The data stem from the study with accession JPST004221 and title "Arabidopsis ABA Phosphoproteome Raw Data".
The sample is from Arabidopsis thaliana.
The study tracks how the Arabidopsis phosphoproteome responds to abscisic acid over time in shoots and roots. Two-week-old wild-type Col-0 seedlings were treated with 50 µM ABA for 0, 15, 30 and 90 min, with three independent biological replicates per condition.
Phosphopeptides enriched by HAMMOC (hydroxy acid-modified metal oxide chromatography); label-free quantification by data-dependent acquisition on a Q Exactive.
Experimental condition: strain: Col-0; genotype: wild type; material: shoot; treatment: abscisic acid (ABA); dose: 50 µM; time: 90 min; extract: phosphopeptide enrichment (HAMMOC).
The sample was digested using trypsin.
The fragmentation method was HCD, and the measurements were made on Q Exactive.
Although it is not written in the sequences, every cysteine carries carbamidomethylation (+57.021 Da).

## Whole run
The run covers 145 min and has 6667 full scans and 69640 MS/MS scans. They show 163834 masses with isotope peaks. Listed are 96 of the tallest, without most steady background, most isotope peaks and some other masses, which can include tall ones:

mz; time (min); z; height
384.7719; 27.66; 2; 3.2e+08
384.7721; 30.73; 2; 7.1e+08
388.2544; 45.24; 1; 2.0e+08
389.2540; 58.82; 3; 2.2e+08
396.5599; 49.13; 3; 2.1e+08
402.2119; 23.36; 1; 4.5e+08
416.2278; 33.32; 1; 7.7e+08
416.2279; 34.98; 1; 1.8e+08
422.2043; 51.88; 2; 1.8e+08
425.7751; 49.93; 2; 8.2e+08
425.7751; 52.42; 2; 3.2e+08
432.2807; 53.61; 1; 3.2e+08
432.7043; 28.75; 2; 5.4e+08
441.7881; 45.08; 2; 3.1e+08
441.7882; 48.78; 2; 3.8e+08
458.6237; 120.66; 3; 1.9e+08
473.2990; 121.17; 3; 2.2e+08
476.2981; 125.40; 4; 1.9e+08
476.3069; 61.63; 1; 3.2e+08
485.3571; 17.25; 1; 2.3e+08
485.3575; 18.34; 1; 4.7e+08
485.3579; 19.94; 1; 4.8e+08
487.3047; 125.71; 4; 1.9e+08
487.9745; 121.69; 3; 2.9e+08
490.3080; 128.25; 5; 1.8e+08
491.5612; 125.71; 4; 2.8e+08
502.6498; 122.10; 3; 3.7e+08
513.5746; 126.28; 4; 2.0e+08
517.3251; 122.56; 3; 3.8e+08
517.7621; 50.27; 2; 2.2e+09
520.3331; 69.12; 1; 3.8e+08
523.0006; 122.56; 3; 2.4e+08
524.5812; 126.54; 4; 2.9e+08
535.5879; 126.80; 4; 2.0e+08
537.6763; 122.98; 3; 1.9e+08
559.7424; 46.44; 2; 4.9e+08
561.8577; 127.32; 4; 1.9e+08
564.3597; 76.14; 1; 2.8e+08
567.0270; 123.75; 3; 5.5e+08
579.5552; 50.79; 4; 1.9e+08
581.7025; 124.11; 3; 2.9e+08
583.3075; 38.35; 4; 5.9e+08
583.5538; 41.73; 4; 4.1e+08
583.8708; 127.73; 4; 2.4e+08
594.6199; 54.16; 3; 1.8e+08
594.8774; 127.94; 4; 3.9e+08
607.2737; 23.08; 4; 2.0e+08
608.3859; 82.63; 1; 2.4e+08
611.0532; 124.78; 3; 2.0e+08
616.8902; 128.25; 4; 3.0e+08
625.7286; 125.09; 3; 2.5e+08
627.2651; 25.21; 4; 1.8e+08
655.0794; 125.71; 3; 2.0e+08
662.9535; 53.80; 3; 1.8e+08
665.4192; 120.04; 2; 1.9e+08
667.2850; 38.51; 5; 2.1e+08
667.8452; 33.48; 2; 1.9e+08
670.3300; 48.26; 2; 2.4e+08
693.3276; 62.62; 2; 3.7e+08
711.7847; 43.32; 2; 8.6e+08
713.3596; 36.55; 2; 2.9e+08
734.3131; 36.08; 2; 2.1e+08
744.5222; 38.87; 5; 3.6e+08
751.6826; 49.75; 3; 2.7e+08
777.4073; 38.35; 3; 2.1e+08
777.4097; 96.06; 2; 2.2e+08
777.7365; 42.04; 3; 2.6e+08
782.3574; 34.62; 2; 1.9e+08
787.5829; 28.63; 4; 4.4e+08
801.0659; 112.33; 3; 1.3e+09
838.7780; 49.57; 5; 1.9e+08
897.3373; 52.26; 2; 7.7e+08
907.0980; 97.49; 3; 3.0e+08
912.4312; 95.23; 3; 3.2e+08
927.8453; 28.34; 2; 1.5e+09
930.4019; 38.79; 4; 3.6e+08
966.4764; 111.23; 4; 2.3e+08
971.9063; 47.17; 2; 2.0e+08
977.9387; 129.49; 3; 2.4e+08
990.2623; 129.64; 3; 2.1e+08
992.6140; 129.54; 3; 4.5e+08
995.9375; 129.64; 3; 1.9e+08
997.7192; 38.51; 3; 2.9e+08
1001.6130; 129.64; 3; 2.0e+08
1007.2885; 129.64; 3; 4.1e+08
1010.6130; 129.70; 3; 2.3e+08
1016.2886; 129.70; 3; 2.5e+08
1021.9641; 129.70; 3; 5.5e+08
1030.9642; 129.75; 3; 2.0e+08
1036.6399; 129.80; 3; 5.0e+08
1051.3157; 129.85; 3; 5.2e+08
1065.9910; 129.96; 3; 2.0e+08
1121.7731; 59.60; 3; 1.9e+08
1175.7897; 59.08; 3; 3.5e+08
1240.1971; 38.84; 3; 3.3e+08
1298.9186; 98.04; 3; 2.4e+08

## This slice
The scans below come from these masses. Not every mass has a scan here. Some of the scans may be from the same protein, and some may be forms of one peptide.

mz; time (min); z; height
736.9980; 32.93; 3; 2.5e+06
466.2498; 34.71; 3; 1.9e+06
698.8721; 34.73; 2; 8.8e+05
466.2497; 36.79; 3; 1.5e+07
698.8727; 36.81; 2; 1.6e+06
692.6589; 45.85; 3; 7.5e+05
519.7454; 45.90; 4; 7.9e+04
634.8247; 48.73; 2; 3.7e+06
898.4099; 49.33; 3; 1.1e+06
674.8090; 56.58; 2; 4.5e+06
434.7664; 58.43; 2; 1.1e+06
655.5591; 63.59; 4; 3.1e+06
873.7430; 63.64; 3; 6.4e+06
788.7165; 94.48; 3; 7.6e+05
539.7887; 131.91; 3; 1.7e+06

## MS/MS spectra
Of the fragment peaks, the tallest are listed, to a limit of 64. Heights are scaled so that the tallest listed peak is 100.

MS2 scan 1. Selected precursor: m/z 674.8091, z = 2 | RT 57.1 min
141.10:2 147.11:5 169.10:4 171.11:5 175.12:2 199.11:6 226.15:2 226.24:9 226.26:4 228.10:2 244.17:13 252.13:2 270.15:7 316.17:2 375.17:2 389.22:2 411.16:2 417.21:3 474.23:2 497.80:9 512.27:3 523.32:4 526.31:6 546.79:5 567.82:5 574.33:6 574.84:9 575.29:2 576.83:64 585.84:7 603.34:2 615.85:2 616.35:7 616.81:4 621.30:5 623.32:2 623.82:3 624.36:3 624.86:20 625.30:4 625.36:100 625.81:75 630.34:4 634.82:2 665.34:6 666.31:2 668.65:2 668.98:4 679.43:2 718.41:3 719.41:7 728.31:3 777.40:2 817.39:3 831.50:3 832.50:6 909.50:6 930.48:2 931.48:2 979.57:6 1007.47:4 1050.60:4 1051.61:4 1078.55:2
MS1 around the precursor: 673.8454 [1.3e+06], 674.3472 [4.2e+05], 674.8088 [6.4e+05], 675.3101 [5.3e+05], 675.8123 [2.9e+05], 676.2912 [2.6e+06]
ID: TGS[+79.9663]FVRPIS[+79.9663]PK, 95%
Peak identities:
141.10 2 none
147.11 5 y1
169.10 4 none
171.11 5 none
175.12 2 none
199.11 6 none
226.15 2 y2-H2O
226.24 9 none
226.26 4 none
228.10 2 b3-H3PO4
244.17 13 y2
252.13 2 none
270.15 7 none
316.17 2 none
375.17 2 b4-H3PO4
389.22 2 none
411.16 2 y3
417.21 3 none
474.23 2 b5-H3PO4
497.80 9 none
512.27 3 y8^2
523.32 4 y5-H3PO4
526.31 6 none
546.79 5 y9-H3PO4^2
567.82 5 none
574.33 6 none
574.84 9 none
575.29 2 y10-H3PO4^2
576.83 64 none
585.84 7 none
603.34 2 none
615.85 2 none
616.35 7 none
616.81 4 none
621.30 5 y5
623.32 2 none
623.82 3 none
624.36 3 none
624.86 20 none
625.30 4 none
625.36 100 none
625.81 75 none
630.34 4 b6-H3PO4
634.82 2 none
665.34 6 none
666.31 2 none
668.65 2 none
668.98 4 none
679.43 2 y6-H3PO4
718.41 3 none
719.41 7 none
728.31 3 b6
777.40 2 y6
817.39 3 none
831.50 3 none
832.50 6 none
909.50 6 none
930.48 2 none
931.48 2 none
979.57 6 none
1007.47 4 b9-H3PO4
1050.60 4 none
1051.61 4 none
1078.55 2 none

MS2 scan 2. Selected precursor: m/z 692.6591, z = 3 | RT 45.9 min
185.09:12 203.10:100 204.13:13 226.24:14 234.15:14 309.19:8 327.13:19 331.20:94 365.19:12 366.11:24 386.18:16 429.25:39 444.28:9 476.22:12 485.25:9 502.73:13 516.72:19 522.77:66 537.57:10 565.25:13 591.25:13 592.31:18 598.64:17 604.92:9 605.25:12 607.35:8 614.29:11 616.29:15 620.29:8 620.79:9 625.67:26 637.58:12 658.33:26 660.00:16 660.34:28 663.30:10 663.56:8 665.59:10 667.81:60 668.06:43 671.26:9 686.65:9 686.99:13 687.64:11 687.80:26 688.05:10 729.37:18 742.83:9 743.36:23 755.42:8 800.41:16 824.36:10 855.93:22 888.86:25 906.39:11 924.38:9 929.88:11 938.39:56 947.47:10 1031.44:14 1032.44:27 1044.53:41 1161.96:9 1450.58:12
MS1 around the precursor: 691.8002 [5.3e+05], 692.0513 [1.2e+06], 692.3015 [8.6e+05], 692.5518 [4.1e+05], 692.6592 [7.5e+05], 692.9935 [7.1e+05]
ID: PST[+79.9663]PKPNTEPFAHYPQGK, 90%; or PS[+79.9663]TPKPNTEPFAHYPQGK, 10%
Peak identities (first sequence):
185.09 12 b2
203.10 100 none
204.13 13 y2
226.24 14 none
234.15 14 none
309.19 8 none
327.13 19 none
331.20 94 none
365.19 12 y6^2
366.11 24 b3
386.18 16 none
429.25 39 y4
444.28 9 none
476.22 12 none
485.25 9 none
502.73 13 none
516.72 19 b9^2
522.77 66 y9^2
537.57 10 none
565.25 13 b10^2
591.25 13 b5
592.31 18 y5
598.64 17 none
604.92 9 none
605.25 12 none
607.35 8 none
614.29 11 none
616.29 15 int. PFAHY
620.29 8 none
620.79 9 none
625.67 26 none
637.58 12 none
658.33 26 none
660.00 16 precursor-H3PO4^3
660.34 28 precursor-H3PO4^3 M+1
663.30 10 none
663.56 8 none
665.59 10 none
667.81 60 none
668.06 43 none
671.26 9 none
686.65 9 precursor-H2O^3
686.99 13 precursor-NH3^3
687.64 11 none
687.80 26 none
688.05 10 none
729.37 18 y6
742.83 9 b13^2
743.36 23 y13^2
755.42 8 none
800.41 16 y7
824.36 10 b14^2
855.93 22 y15^2
888.86 25 none
906.39 11 none
924.38 9 none
929.88 11 none
938.39 56 none
947.47 10 y8
1031.44 14 none
1032.44 27 b9
1044.53 41 y9
1161.96 9 none
1450.58 12 none

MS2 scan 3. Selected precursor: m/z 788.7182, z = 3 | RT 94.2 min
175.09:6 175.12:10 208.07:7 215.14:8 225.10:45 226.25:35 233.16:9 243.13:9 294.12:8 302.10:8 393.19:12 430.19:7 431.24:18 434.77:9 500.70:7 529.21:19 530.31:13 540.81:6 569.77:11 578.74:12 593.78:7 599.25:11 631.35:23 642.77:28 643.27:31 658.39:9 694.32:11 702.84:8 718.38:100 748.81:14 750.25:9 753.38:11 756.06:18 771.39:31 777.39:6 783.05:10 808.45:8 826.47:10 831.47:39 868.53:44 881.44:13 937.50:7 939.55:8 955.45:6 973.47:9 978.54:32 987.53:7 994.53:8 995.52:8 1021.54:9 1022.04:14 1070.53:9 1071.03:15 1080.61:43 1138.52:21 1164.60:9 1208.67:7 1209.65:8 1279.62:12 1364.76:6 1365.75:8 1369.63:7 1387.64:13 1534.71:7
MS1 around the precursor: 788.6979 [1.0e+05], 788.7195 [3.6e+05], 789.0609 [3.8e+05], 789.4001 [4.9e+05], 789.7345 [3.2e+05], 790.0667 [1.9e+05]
ID: SHS[+79.9663]VSGDLHGVQPDPIAADILR, 85%; or SHSVS[+79.9663]GDLHGVQPDPIAADILR, 15%
Peak identities (first sequence):
175.09 6 none
175.12 10 y1
208.07 7 none
215.14 8 none
225.10 45 b2
226.25 35 none
233.16 9 none
243.13 9 none
294.12 8 b3-H3PO4
302.10 8 none
393.19 12 b4-H3PO4
430.19 7 none
431.24 18 none
434.77 9 y8^2
500.70 7 b9^2
529.21 19 b10^2
530.31 13 none
540.81 6 y10^2
569.77 11 none
578.74 12 b11^2
593.78 7 b12-H3PO4^2
599.25 11 none
631.35 23 none
642.77 28 b12^2
643.27 31 b12^2 M+1
658.39 9 y6
694.32 11 none
702.84 8 none
718.38 100 none
748.81 14 b14^2
750.25 9 b7
753.38 11 none
756.06 18 precursor-H3PO4^3
771.39 31 none
777.39 6 none
783.05 10 none
808.45 8 none
826.47 10 none
831.47 39 none
868.53 44 y8
881.44 13 none
937.50 7 y18^2
939.55 8 none
955.45 6 none
973.47 9 none
978.54 32 none
987.53 7 none
994.53 8 none
995.52 8 none
1021.54 9 y20-H3PO4^2
1022.04 14 y20-H3PO4^2 M+1
1070.53 9 y20^2
1071.03 15 y20^2 M+1
1080.61 43 y10
1138.52 21 none
1164.60 9 none
1208.67 7 y11
1209.65 8 none
1279.62 12 none
1364.76 6 y13
1365.75 8 none
1369.63 7 none
1387.64 13 none
1534.71 7 none

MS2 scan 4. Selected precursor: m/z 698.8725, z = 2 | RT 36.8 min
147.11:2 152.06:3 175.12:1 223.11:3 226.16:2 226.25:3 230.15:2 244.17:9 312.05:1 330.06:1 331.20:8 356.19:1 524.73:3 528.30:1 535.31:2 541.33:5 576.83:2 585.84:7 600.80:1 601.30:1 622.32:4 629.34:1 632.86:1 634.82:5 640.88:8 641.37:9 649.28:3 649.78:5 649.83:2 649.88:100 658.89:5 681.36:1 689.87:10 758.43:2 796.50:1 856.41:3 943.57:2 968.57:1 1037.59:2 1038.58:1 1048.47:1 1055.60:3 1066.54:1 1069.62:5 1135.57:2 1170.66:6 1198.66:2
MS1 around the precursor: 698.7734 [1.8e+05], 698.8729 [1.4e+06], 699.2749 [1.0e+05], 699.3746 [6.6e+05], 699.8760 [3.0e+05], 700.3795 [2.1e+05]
ID: KTGS[+79.9663]FVRPISPK, 99%
Peak identities:
147.11 2 y1
152.06 3 none
175.12 1 none
223.11 3 none
226.16 2 y2-H2O
226.25 3 none
230.15 2 b2
244.17 9 y2
312.05 1 none
330.06 1 none
331.20 8 y3
356.19 1 b4-H3PO4
524.73 3 none
528.30 1 b10-H3PO4^2
535.31 2 y10-H3PO4^2
541.33 5 y5
576.83 2 b11-H3PO4^2
585.84 7 y11-H3PO4^2
600.80 1 none
601.30 1 none
622.32 4 none
629.34 1 none
632.86 1 none
634.82 5 y11^2
640.88 8 none
641.37 9 none
649.28 3 none
649.78 5 none
649.83 2 none
649.88 100 precursor-H3PO4^2
658.89 5 none
681.36 1 none
689.87 10 precursor-H2O^2
758.43 2 b7-H3PO4
796.50 1 y7
856.41 3 b7
943.57 2 y8
968.57 1 b9-H3PO4
1037.59 2 none
1038.58 1 none
1048.47 1 none
1055.60 3 b10-H3PO4
1066.54 1 b9
1069.62 5 y10-H3PO4
1135.57 2 b10-H2O
1170.66 6 y11-H3PO4
1198.66 2 none

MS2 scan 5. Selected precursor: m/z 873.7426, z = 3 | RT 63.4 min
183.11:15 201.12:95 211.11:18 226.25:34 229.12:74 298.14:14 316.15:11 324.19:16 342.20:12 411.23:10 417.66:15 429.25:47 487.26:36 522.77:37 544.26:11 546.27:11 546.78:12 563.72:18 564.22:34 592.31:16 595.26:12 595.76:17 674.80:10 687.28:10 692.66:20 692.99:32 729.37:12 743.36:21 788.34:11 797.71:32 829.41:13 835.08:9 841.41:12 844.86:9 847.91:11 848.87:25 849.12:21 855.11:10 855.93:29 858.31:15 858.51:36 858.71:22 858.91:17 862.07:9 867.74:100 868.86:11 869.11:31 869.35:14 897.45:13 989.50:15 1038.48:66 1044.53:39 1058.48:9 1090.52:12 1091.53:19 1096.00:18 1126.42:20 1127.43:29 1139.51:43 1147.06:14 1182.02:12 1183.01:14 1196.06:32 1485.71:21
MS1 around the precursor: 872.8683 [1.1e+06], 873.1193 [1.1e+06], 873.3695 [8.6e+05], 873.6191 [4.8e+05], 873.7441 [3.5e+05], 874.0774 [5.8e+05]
Against scan 2, the neutral mass is about 543.25 Da heavier. Shared peaks include that scan's y4, y5, y6, y9, y9^2, y13^2 and y15^2. Shifted by that mass, divided by the ion's charge: scan 2's b14^2 to 1096.00 (b19^2 here).
ID: EVISDPST[+79.9663]PKPNTEPFAHYPQGK, 85%
Peak identities:
183.11 15 none
201.12 95 a2
211.11 18 b2-H2O
226.25 34 none
229.12 74 b2
298.14 14 int. ISD-H2O
316.15 11 int. ISD
324.19 16 b3-H2O
342.20 12 b3
411.23 10 b4-H2O
417.66 15 none
429.25 47 y4
487.26 36 none
522.77 37 y9^2
544.26 11 b5
546.27 11 none
546.78 12 none
563.72 18 none
564.22 34 none
592.31 16 y5
595.26 12 none
595.76 17 none
674.80 10 none
687.28 10 none
692.66 20 none
692.99 32 none
729.37 12 y6
743.36 21 y13^2
788.34 11 none
797.71 32 y21^3
829.41 13 none
835.08 9 none
841.41 12 none
844.86 9 none
847.91 11 none
848.87 25 none
849.12 21 none
855.11 10 none
855.93 29 y15^2
858.31 15 none
858.51 36 none
858.71 22 none
858.91 17 none
862.07 9 none
867.74 100 precursor-H2O^3
868.86 11 none
869.11 31 none
869.35 14 none
897.45 13 y16-H3PO4^2
989.50 15 y18-H3PO4^2
1038.48 66 y18^2
1044.53 39 y9
1058.48 9 none
1090.52 12 y20-H3PO4^2
1091.53 19 none
1096.00 18 b19^2
1126.42 20 none
1127.43 29 none
1139.51 43 y20^2
1147.06 14 y21-H3PO4^2
1182.02 12 none
1183.01 14 none
1196.06 32 y21^2
1485.71 21 y13

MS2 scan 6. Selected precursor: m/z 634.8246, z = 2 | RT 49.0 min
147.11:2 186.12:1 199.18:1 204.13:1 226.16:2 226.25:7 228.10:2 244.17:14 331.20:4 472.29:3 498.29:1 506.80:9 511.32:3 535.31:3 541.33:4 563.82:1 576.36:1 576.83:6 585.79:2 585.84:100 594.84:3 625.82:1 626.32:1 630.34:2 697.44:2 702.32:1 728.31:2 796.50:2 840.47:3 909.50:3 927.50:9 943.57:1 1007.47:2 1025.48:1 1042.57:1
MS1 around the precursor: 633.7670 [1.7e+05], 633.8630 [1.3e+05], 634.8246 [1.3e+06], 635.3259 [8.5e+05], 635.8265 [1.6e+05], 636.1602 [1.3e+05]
Compared with scan 1, the neutral mass is about 79.97 Da lighter. The peaks in common include scan 1's b6, y1 and y2. Moved by the same mass, divided by the ion's charge: scan 1's y3 to 331.20, y5 to 541.33, y6 to 697.44, y8^2 to 472.29.
ID: TGS[+79.9663]FVRPISPK, 99%
Peak identities:
147.11 2 y1
186.12 1 none
199.18 1 none
204.13 1 none
226.16 2 y2-H2O
226.25 7 none
228.10 2 b3-H3PO4
244.17 14 y2
331.20 4 y3
472.29 3 y8^2
498.29 1 none
506.80 9 y9-H3PO4^2
511.32 3 none
535.31 3 y10-H3PO4^2
541.33 4 y5
563.82 1 none
576.36 1 none
576.83 6 none
585.79 2 none
585.84 100 precursor-H3PO4^2
594.84 3 none
625.82 1 precursor-H2O^2
626.32 1 precursor-H2O^2 M+1
630.34 2 b6-H3PO4
697.44 2 y6
702.32 1 none
728.31 2 b6
796.50 2 y7
840.47 3 b8-H3PO4
909.50 3 none
927.50 9 b9-H3PO4
943.57 1 y8
1007.47 2 b9-H2O
1025.48 1 b9
1042.57 1 none

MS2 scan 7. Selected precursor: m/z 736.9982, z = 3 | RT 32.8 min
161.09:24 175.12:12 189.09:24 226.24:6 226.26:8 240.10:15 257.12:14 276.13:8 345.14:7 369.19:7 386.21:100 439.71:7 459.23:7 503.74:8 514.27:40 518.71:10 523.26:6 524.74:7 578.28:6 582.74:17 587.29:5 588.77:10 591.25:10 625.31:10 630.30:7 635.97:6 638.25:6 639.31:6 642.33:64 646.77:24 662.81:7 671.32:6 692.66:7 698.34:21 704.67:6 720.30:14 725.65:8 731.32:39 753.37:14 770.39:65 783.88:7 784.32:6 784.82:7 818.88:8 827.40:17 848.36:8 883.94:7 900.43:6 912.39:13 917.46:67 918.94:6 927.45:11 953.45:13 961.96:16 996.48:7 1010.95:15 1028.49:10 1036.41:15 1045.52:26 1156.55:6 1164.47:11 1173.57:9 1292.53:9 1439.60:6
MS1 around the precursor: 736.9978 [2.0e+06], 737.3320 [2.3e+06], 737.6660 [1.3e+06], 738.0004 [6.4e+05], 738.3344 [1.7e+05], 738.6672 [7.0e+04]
ID: TSS[+79.9663]SLSHQQQQFQQQPNR, 85%; or TSSS[+79.9663]LSHQQQQFQQQPNR, 10%
Peak identities (first sequence):
161.09 24 a2
175.12 12 y1
189.09 24 b2
226.24 6 none
226.26 8 none
240.10 15 none
257.12 14 int. QQ
276.13 8 int. QF
345.14 7 b4-H3PO4
369.19 7 y3-NH3
386.21 100 y3
439.71 7 none
459.23 7 y7^2
503.74 8 none
514.27 40 y4
518.71 10 b9^2
523.26 6 y8^2
524.74 7 none
578.28 6 none
582.74 17 b10^2
587.29 5 y9^2
588.77 10 none
591.25 10 none
625.31 10 y5-NH3
630.30 7 none
635.97 6 none
638.25 6 none
639.31 6 none
642.33 64 y5
646.77 24 b11^2
662.81 7 none
671.32 6 b12-H3PO4^2
692.66 7 none
698.34 21 none
704.67 6 none
720.30 14 b12^2
725.65 8 none
731.32 39 precursor-NH3^3
753.37 14 y6-NH3
770.39 65 y6
783.88 7 y12^2
784.32 6 b13^2
784.82 7 b13^2 M+1
818.88 8 y13-NH3^2
827.40 17 y13^2
848.36 8 b14^2
883.94 7 y14^2
900.43 6 y7-NH3
912.39 13 b15^2
917.46 67 y7
918.94 6 y15-NH3^2
927.45 11 y15^2
953.45 13 none
961.96 16 y16-H3PO4^2
996.48 7 none
1010.95 15 y16^2
1028.49 10 y8-NH3
1036.41 15 b9
1045.52 26 y8
1156.55 6 y9-NH3
1164.47 11 b10
1173.57 9 y9
1292.53 9 b11
1439.60 6 b12

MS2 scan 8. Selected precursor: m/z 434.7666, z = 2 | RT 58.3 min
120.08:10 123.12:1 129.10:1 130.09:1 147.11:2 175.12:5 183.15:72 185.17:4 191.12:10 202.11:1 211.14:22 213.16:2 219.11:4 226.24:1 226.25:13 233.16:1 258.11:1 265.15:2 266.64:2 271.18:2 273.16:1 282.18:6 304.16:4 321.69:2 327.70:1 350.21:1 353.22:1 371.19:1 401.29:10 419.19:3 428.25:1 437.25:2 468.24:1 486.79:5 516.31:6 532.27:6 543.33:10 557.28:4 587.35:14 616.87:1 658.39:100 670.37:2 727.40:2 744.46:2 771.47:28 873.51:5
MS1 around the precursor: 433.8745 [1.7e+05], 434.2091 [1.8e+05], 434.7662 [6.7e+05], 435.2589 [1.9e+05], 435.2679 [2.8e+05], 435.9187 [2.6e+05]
ID: PIAADILR, 99%
Peak identities:
120.08 10 none
123.12 1 none
129.10 1 none
130.09 1 none
147.11 2 none
175.12 5 y1
183.15 72 a2
185.17 4 none
191.12 10 none
202.11 1 none
211.14 22 b2
213.16 2 none
219.11 4 none
226.24 1 none
226.25 13 none
233.16 1 none
258.11 1 int. AAD
265.15 2 none
266.64 2 none
271.18 2 y2-NH3
273.16 1 none
282.18 6 b3
304.16 4 none
321.69 2 none
327.70 1 none
350.21 1 none
353.22 1 b4
371.19 1 int. IAAD
401.29 10 y3
419.19 3 none
428.25 1 none
437.25 2 none
468.24 1 b5
486.79 5 none
516.31 6 y4
532.27 6 none
543.33 10 none
557.28 4 none
587.35 14 y5
616.87 1 none
658.39 100 y6
670.37 2 none
727.40 2 none
744.46 2 none
771.47 28 y7
873.51 5 none

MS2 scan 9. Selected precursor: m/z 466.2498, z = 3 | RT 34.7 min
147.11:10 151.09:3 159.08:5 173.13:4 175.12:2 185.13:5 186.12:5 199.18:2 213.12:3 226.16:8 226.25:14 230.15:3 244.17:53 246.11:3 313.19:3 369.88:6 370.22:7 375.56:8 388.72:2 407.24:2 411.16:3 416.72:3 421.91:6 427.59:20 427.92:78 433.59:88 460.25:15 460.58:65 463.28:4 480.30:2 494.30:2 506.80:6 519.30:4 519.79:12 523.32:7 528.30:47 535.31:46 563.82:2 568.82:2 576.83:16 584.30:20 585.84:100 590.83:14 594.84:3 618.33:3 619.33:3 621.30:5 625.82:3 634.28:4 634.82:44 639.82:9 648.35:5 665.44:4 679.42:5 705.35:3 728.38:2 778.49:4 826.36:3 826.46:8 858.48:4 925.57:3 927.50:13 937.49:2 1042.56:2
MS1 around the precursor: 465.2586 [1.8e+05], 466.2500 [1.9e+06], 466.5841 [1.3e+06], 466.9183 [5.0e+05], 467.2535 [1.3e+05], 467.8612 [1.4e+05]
Same neutral mass as scan 4, in a different charge state, but 2 min earlier. A modification may sit on another residue here, which would move the fragments between the two sites. The peaks in common include that scan's b2, y1, y2 and y11^2.
ID: KTGSFVRPIS[+79.9663]PK, 99%
Peak identities:
147.11 10 y1
151.09 3 none
159.08 5 int. TG
173.13 4 none
175.12 2 none
185.13 5 none
186.12 5 none
199.18 2 none
213.12 3 b2-NH3
226.16 8 y2-H2O
226.25 14 none
230.15 3 b2
244.17 53 y2
246.11 3 int. TGS
313.19 3 y3-H3PO4
369.88 6 none
370.22 7 none
375.56 8 none
388.72 2 b7^2
407.24 2 none
411.16 3 y3
416.72 3 none
421.91 6 none
427.59 20 none
427.92 78 none
433.59 88 precursor-H3PO4^3
460.25 15 precursor-H2O^3
460.58 65 precursor-NH3^3
463.28 4 y8-H3PO4^2
480.30 2 none
494.30 2 none
506.80 6 y9-H3PO4^2
519.30 4 none
519.79 12 none
523.32 7 y5-H3PO4
528.30 47 b10-H3PO4^2
535.31 46 y10-H3PO4^2
563.82 2 none
568.82 2 none
576.83 16 b11-H3PO4^2
584.30 20 y10^2
585.84 100 y11-H3PO4^2
590.83 14 none
594.84 3 none
618.33 3 none
619.33 3 none
621.30 5 y5
625.82 3 b11^2
634.28 4 none
634.82 44 y11^2
639.82 9 none
648.35 5 none
665.44 4 none
679.42 5 y6-H3PO4
705.35 3 none
728.38 2 none
778.49 4 y7-H3PO4
826.36 3 none
826.46 8 none
858.48 4 none
925.57 3 y8-H3PO4
927.50 13 none
937.49 2 none
1042.56 2 none

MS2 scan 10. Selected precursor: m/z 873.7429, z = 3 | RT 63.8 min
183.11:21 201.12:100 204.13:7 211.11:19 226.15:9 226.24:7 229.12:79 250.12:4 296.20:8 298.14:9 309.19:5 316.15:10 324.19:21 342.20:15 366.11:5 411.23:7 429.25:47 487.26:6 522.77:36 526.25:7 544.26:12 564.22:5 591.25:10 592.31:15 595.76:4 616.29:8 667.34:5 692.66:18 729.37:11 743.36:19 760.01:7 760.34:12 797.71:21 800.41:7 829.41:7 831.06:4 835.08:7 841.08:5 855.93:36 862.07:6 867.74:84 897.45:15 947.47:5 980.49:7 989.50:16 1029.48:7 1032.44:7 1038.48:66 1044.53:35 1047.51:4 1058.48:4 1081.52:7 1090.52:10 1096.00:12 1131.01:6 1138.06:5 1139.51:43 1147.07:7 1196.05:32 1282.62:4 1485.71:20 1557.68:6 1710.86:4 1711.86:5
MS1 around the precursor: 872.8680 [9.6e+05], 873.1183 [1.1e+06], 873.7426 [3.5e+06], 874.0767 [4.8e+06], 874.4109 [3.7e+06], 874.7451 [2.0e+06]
Same precursor as scan 5 and at about the same time. The peaks in common include scan 5's y9^2, y13, y13^2, y15^2, y18^2, y20^2, y21^2 and y21^3.
ID: EVISDPST[+79.9663]PKPNTEPFAHYPQGK, 98%
Peak identities:
183.11 21 none
201.12 100 a2
204.13 7 y2
211.11 19 b2-H2O
226.15 9 int. PK
226.24 7 none
229.12 79 b2
250.12 4 none
296.20 8 none
298.14 9 int. ISD-H2O
309.19 5 none
316.15 10 int. ISD
324.19 21 b3-H2O
342.20 15 b3
366.11 5 int. PST[+79.9663]
411.23 7 b4-H2O
429.25 47 y4
487.26 6 none
522.77 36 y9^2
526.25 7 b5-H2O
544.26 12 b5
564.22 5 none
591.25 10 int. PST[+79.9663]PK
592.31 15 y5
595.76 4 none
616.29 8 b11^2
667.34 5 int. PKPNTE
692.66 18 none
729.37 11 y6
743.36 19 y13^2
760.01 7 y20^3
760.34 12 y20^3 M+1
797.71 21 y21^3
800.41 7 y7
829.41 7 none
831.06 4 none
835.08 7 none
841.08 5 precursor-H3PO4^3
855.93 36 y15^2
862.07 6 none
867.74 84 precursor-H2O^3
897.45 15 y16-H3PO4^2
947.47 5 y8
980.49 7 none
989.50 16 y18-H3PO4^2
1029.48 7 y18-H2O^2
1032.44 7 none
1038.48 66 y18^2
1044.53 35 y9
1047.51 4 none
1058.48 4 none
1081.52 7 none
1090.52 10 y20-H3PO4^2
1096.00 12 b19^2
1131.01 6 y20-NH3^2
1138.06 5 none
1139.51 43 y20^2
1147.07 7 y21-H3PO4^2
1196.05 32 y21^2
1282.62 4 none
1485.71 20 y13
1557.68 6 b14-H2O
1710.86 4 y15
1711.86 5 y15 M+1

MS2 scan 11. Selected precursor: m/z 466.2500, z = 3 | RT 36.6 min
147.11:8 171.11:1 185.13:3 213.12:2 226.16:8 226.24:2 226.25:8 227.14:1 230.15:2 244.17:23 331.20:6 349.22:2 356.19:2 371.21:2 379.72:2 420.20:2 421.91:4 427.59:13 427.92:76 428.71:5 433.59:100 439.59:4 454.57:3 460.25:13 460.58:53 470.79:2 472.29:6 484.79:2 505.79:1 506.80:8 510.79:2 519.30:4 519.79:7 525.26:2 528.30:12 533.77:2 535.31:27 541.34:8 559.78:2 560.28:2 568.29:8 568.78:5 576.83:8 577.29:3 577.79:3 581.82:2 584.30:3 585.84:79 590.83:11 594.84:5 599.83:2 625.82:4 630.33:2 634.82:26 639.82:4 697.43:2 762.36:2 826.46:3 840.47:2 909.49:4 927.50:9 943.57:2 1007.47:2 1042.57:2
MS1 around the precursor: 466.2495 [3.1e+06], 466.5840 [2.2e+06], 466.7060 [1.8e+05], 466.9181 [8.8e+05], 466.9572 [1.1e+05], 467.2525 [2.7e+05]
The same precursor as scan 9, but 2 min later. A modification may sit on another residue here, which would move the fragments between the two sites. Shared peaks include that scan's b2, b11^2, y1, y2, y10^2 and y11^2.
ID: KTGS[+79.9663]FVRPISPK, 99%
Peak identities:
147.11 8 y1
171.11 1 none
185.13 3 none
213.12 2 b2-NH3
226.16 8 y2-H2O
226.24 2 none
226.25 8 none
227.14 1 y2-NH3
230.15 2 b2
244.17 23 y2
331.20 6 y3
349.22 2 y6^2
356.19 2 b4-H3PO4
371.21 2 none
379.72 2 b7-H3PO4^2
420.20 2 b7-NH3^2
421.91 4 none
427.59 13 none
427.92 76 none
428.71 5 b7^2
433.59 100 precursor-H3PO4^3
439.59 4 none
454.57 3 none
460.25 13 precursor-H2O^3
460.58 53 precursor-NH3^3
470.79 2 none
472.29 6 y8^2
484.79 2 b9-H3PO4^2
505.79 1 none
506.80 8 y9-H3PO4^2
510.79 2 none
519.30 4 none
519.79 7 none
525.26 2 b9-NH3^2
528.30 12 b10-H3PO4^2
533.77 2 b9^2
535.31 27 y10-H3PO4^2
541.34 8 y5
559.78 2 none
560.28 2 none
568.29 8 b10-H2O^2
568.78 5 b10-NH3^2
576.83 8 b11-H3PO4^2
577.29 3 none
577.79 3 none
581.82 2 none
584.30 3 y10^2
585.84 79 y11-H3PO4^2
590.83 11 none
594.84 5 none
599.83 2 none
625.82 4 b11^2
630.33 2 none
634.82 26 y11^2
639.82 4 none
697.43 2 y6
762.36 2 none
826.46 3 none
840.47 2 none
909.49 4 none
927.50 9 none
943.57 2 y8
1007.47 2 none
1042.57 2 none

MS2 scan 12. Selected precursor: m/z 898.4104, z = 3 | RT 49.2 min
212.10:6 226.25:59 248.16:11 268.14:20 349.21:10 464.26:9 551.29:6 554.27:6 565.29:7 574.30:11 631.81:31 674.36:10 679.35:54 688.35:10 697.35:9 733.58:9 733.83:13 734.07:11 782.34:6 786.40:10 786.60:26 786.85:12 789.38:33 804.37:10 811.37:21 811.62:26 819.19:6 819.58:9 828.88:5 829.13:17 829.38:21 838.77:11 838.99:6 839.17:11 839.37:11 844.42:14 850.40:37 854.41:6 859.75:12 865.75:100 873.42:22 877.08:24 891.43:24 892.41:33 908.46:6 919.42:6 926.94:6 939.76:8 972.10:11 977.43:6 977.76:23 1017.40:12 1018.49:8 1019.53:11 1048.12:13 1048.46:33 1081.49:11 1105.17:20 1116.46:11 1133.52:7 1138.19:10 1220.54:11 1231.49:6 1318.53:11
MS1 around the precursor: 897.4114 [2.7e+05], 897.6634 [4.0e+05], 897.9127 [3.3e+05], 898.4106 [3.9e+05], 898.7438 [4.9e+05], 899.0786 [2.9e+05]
ID: [-17.0265]-QRPVSQPDKQDLSDVS[+79.9663]PM[+15.9949]QETTK, 99%
Peak identities:
212.10 6 none
226.25 59 none
248.16 11 y2
268.14 20 b2
349.21 10 y3
464.26 9 b4
551.29 6 b5
554.27 6 none
565.29 7 b10-H2O^2
574.30 11 b10^2
631.81 31 b11^2
674.36 10 none
679.35 54 b6
688.35 10 b12^2
697.35 9 int. PDKQDL
733.58 9 none
733.83 13 none
734.07 11 none
782.34 6 none
786.40 10 y7-CH4SO
786.60 26 none
786.85 12 none
789.38 33 b14^2
804.37 10 none
811.37 21 none
811.62 26 none
819.19 6 none
819.58 9 none
828.88 5 none
829.13 17 none
829.38 21 none
838.77 11 none
838.99 6 none
839.17 11 none
839.37 11 none
844.42 14 none
850.40 37 y7
854.41 6 none
859.75 12 none
865.75 100 precursor-H3PO4^3
873.42 22 b8-H2O
877.08 24 precursor-CH4SO^3
891.43 24 b8
892.41 33 precursor-H2O^3
908.46 6 none
919.42 6 y8-H3PO4
926.94 6 none
939.76 8 none
972.10 11 none
977.43 6 none
977.76 23 none
1017.40 12 y8
1018.49 8 y9-H3PO4
1019.53 11 b9
1048.12 13 none
1048.46 33 none
1081.49 11 none
1105.17 20 none
1116.46 11 y9
1133.52 7 y10-H3PO4
1138.19 10 none
1220.54 11 y11-H3PO4
1231.49 6 y10
1318.53 11 y11

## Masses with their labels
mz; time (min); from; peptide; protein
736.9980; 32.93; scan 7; TSS[+79.9663]SLSHQQQQFQQQPNR (site uncertain); HAC1
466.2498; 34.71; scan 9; KTGSFVRPIS[+79.9663]PK; AMPD
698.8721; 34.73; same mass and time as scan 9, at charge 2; KTGSFVRPIS[+79.9663]PK; AMPD
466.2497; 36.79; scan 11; KTGS[+79.9663]FVRPISPK; AMPD
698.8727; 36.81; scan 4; KTGS[+79.9663]FVRPISPK; AMPD
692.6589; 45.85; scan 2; PST[+79.9663]PKPNTEPFAHYPQGK (site uncertain); AMPD
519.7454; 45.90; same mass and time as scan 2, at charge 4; PST[+79.9663]PKPNTEPFAHYPQGK (site uncertain); AMPD
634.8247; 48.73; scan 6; TGS[+79.9663]FVRPISPK; AMPD
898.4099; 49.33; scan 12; [-17.0265]-QRPVSQPDKQDLSDVS[+79.9663]PM[+15.9949]QETTK; HAC1
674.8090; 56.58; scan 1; TGS[+79.9663]FVRPIS[+79.9663]PK; AMPD
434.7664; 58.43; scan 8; PIAADILR; AMPD
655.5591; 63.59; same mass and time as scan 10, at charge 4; EVISDPST[+79.9663]PKPNTEPFAHYPQGK; AMPD
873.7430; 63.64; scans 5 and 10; EVISDPST[+79.9663]PKPNTEPFAHYPQGK; AMPD
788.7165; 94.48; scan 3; SHS[+79.9663]VSGDLHGVQPDPIAADILR (site uncertain); AMPD
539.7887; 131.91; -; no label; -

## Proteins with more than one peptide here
- Scans 1, 2, 3, 4, 5, 6, 8, 9, 10 and 11: 6 peptides of AMP deaminase (AMPD, O80452). These scans cover residues 131-142, 201-222 and 273-295 of its 839 residues.
- Scans 7 and 12: 2 peptides of Histone acetyltransferase HAC1 (HAC1, Q9C5X9). These scans cover residues 392-409 and 852-874 of its 1697 residues.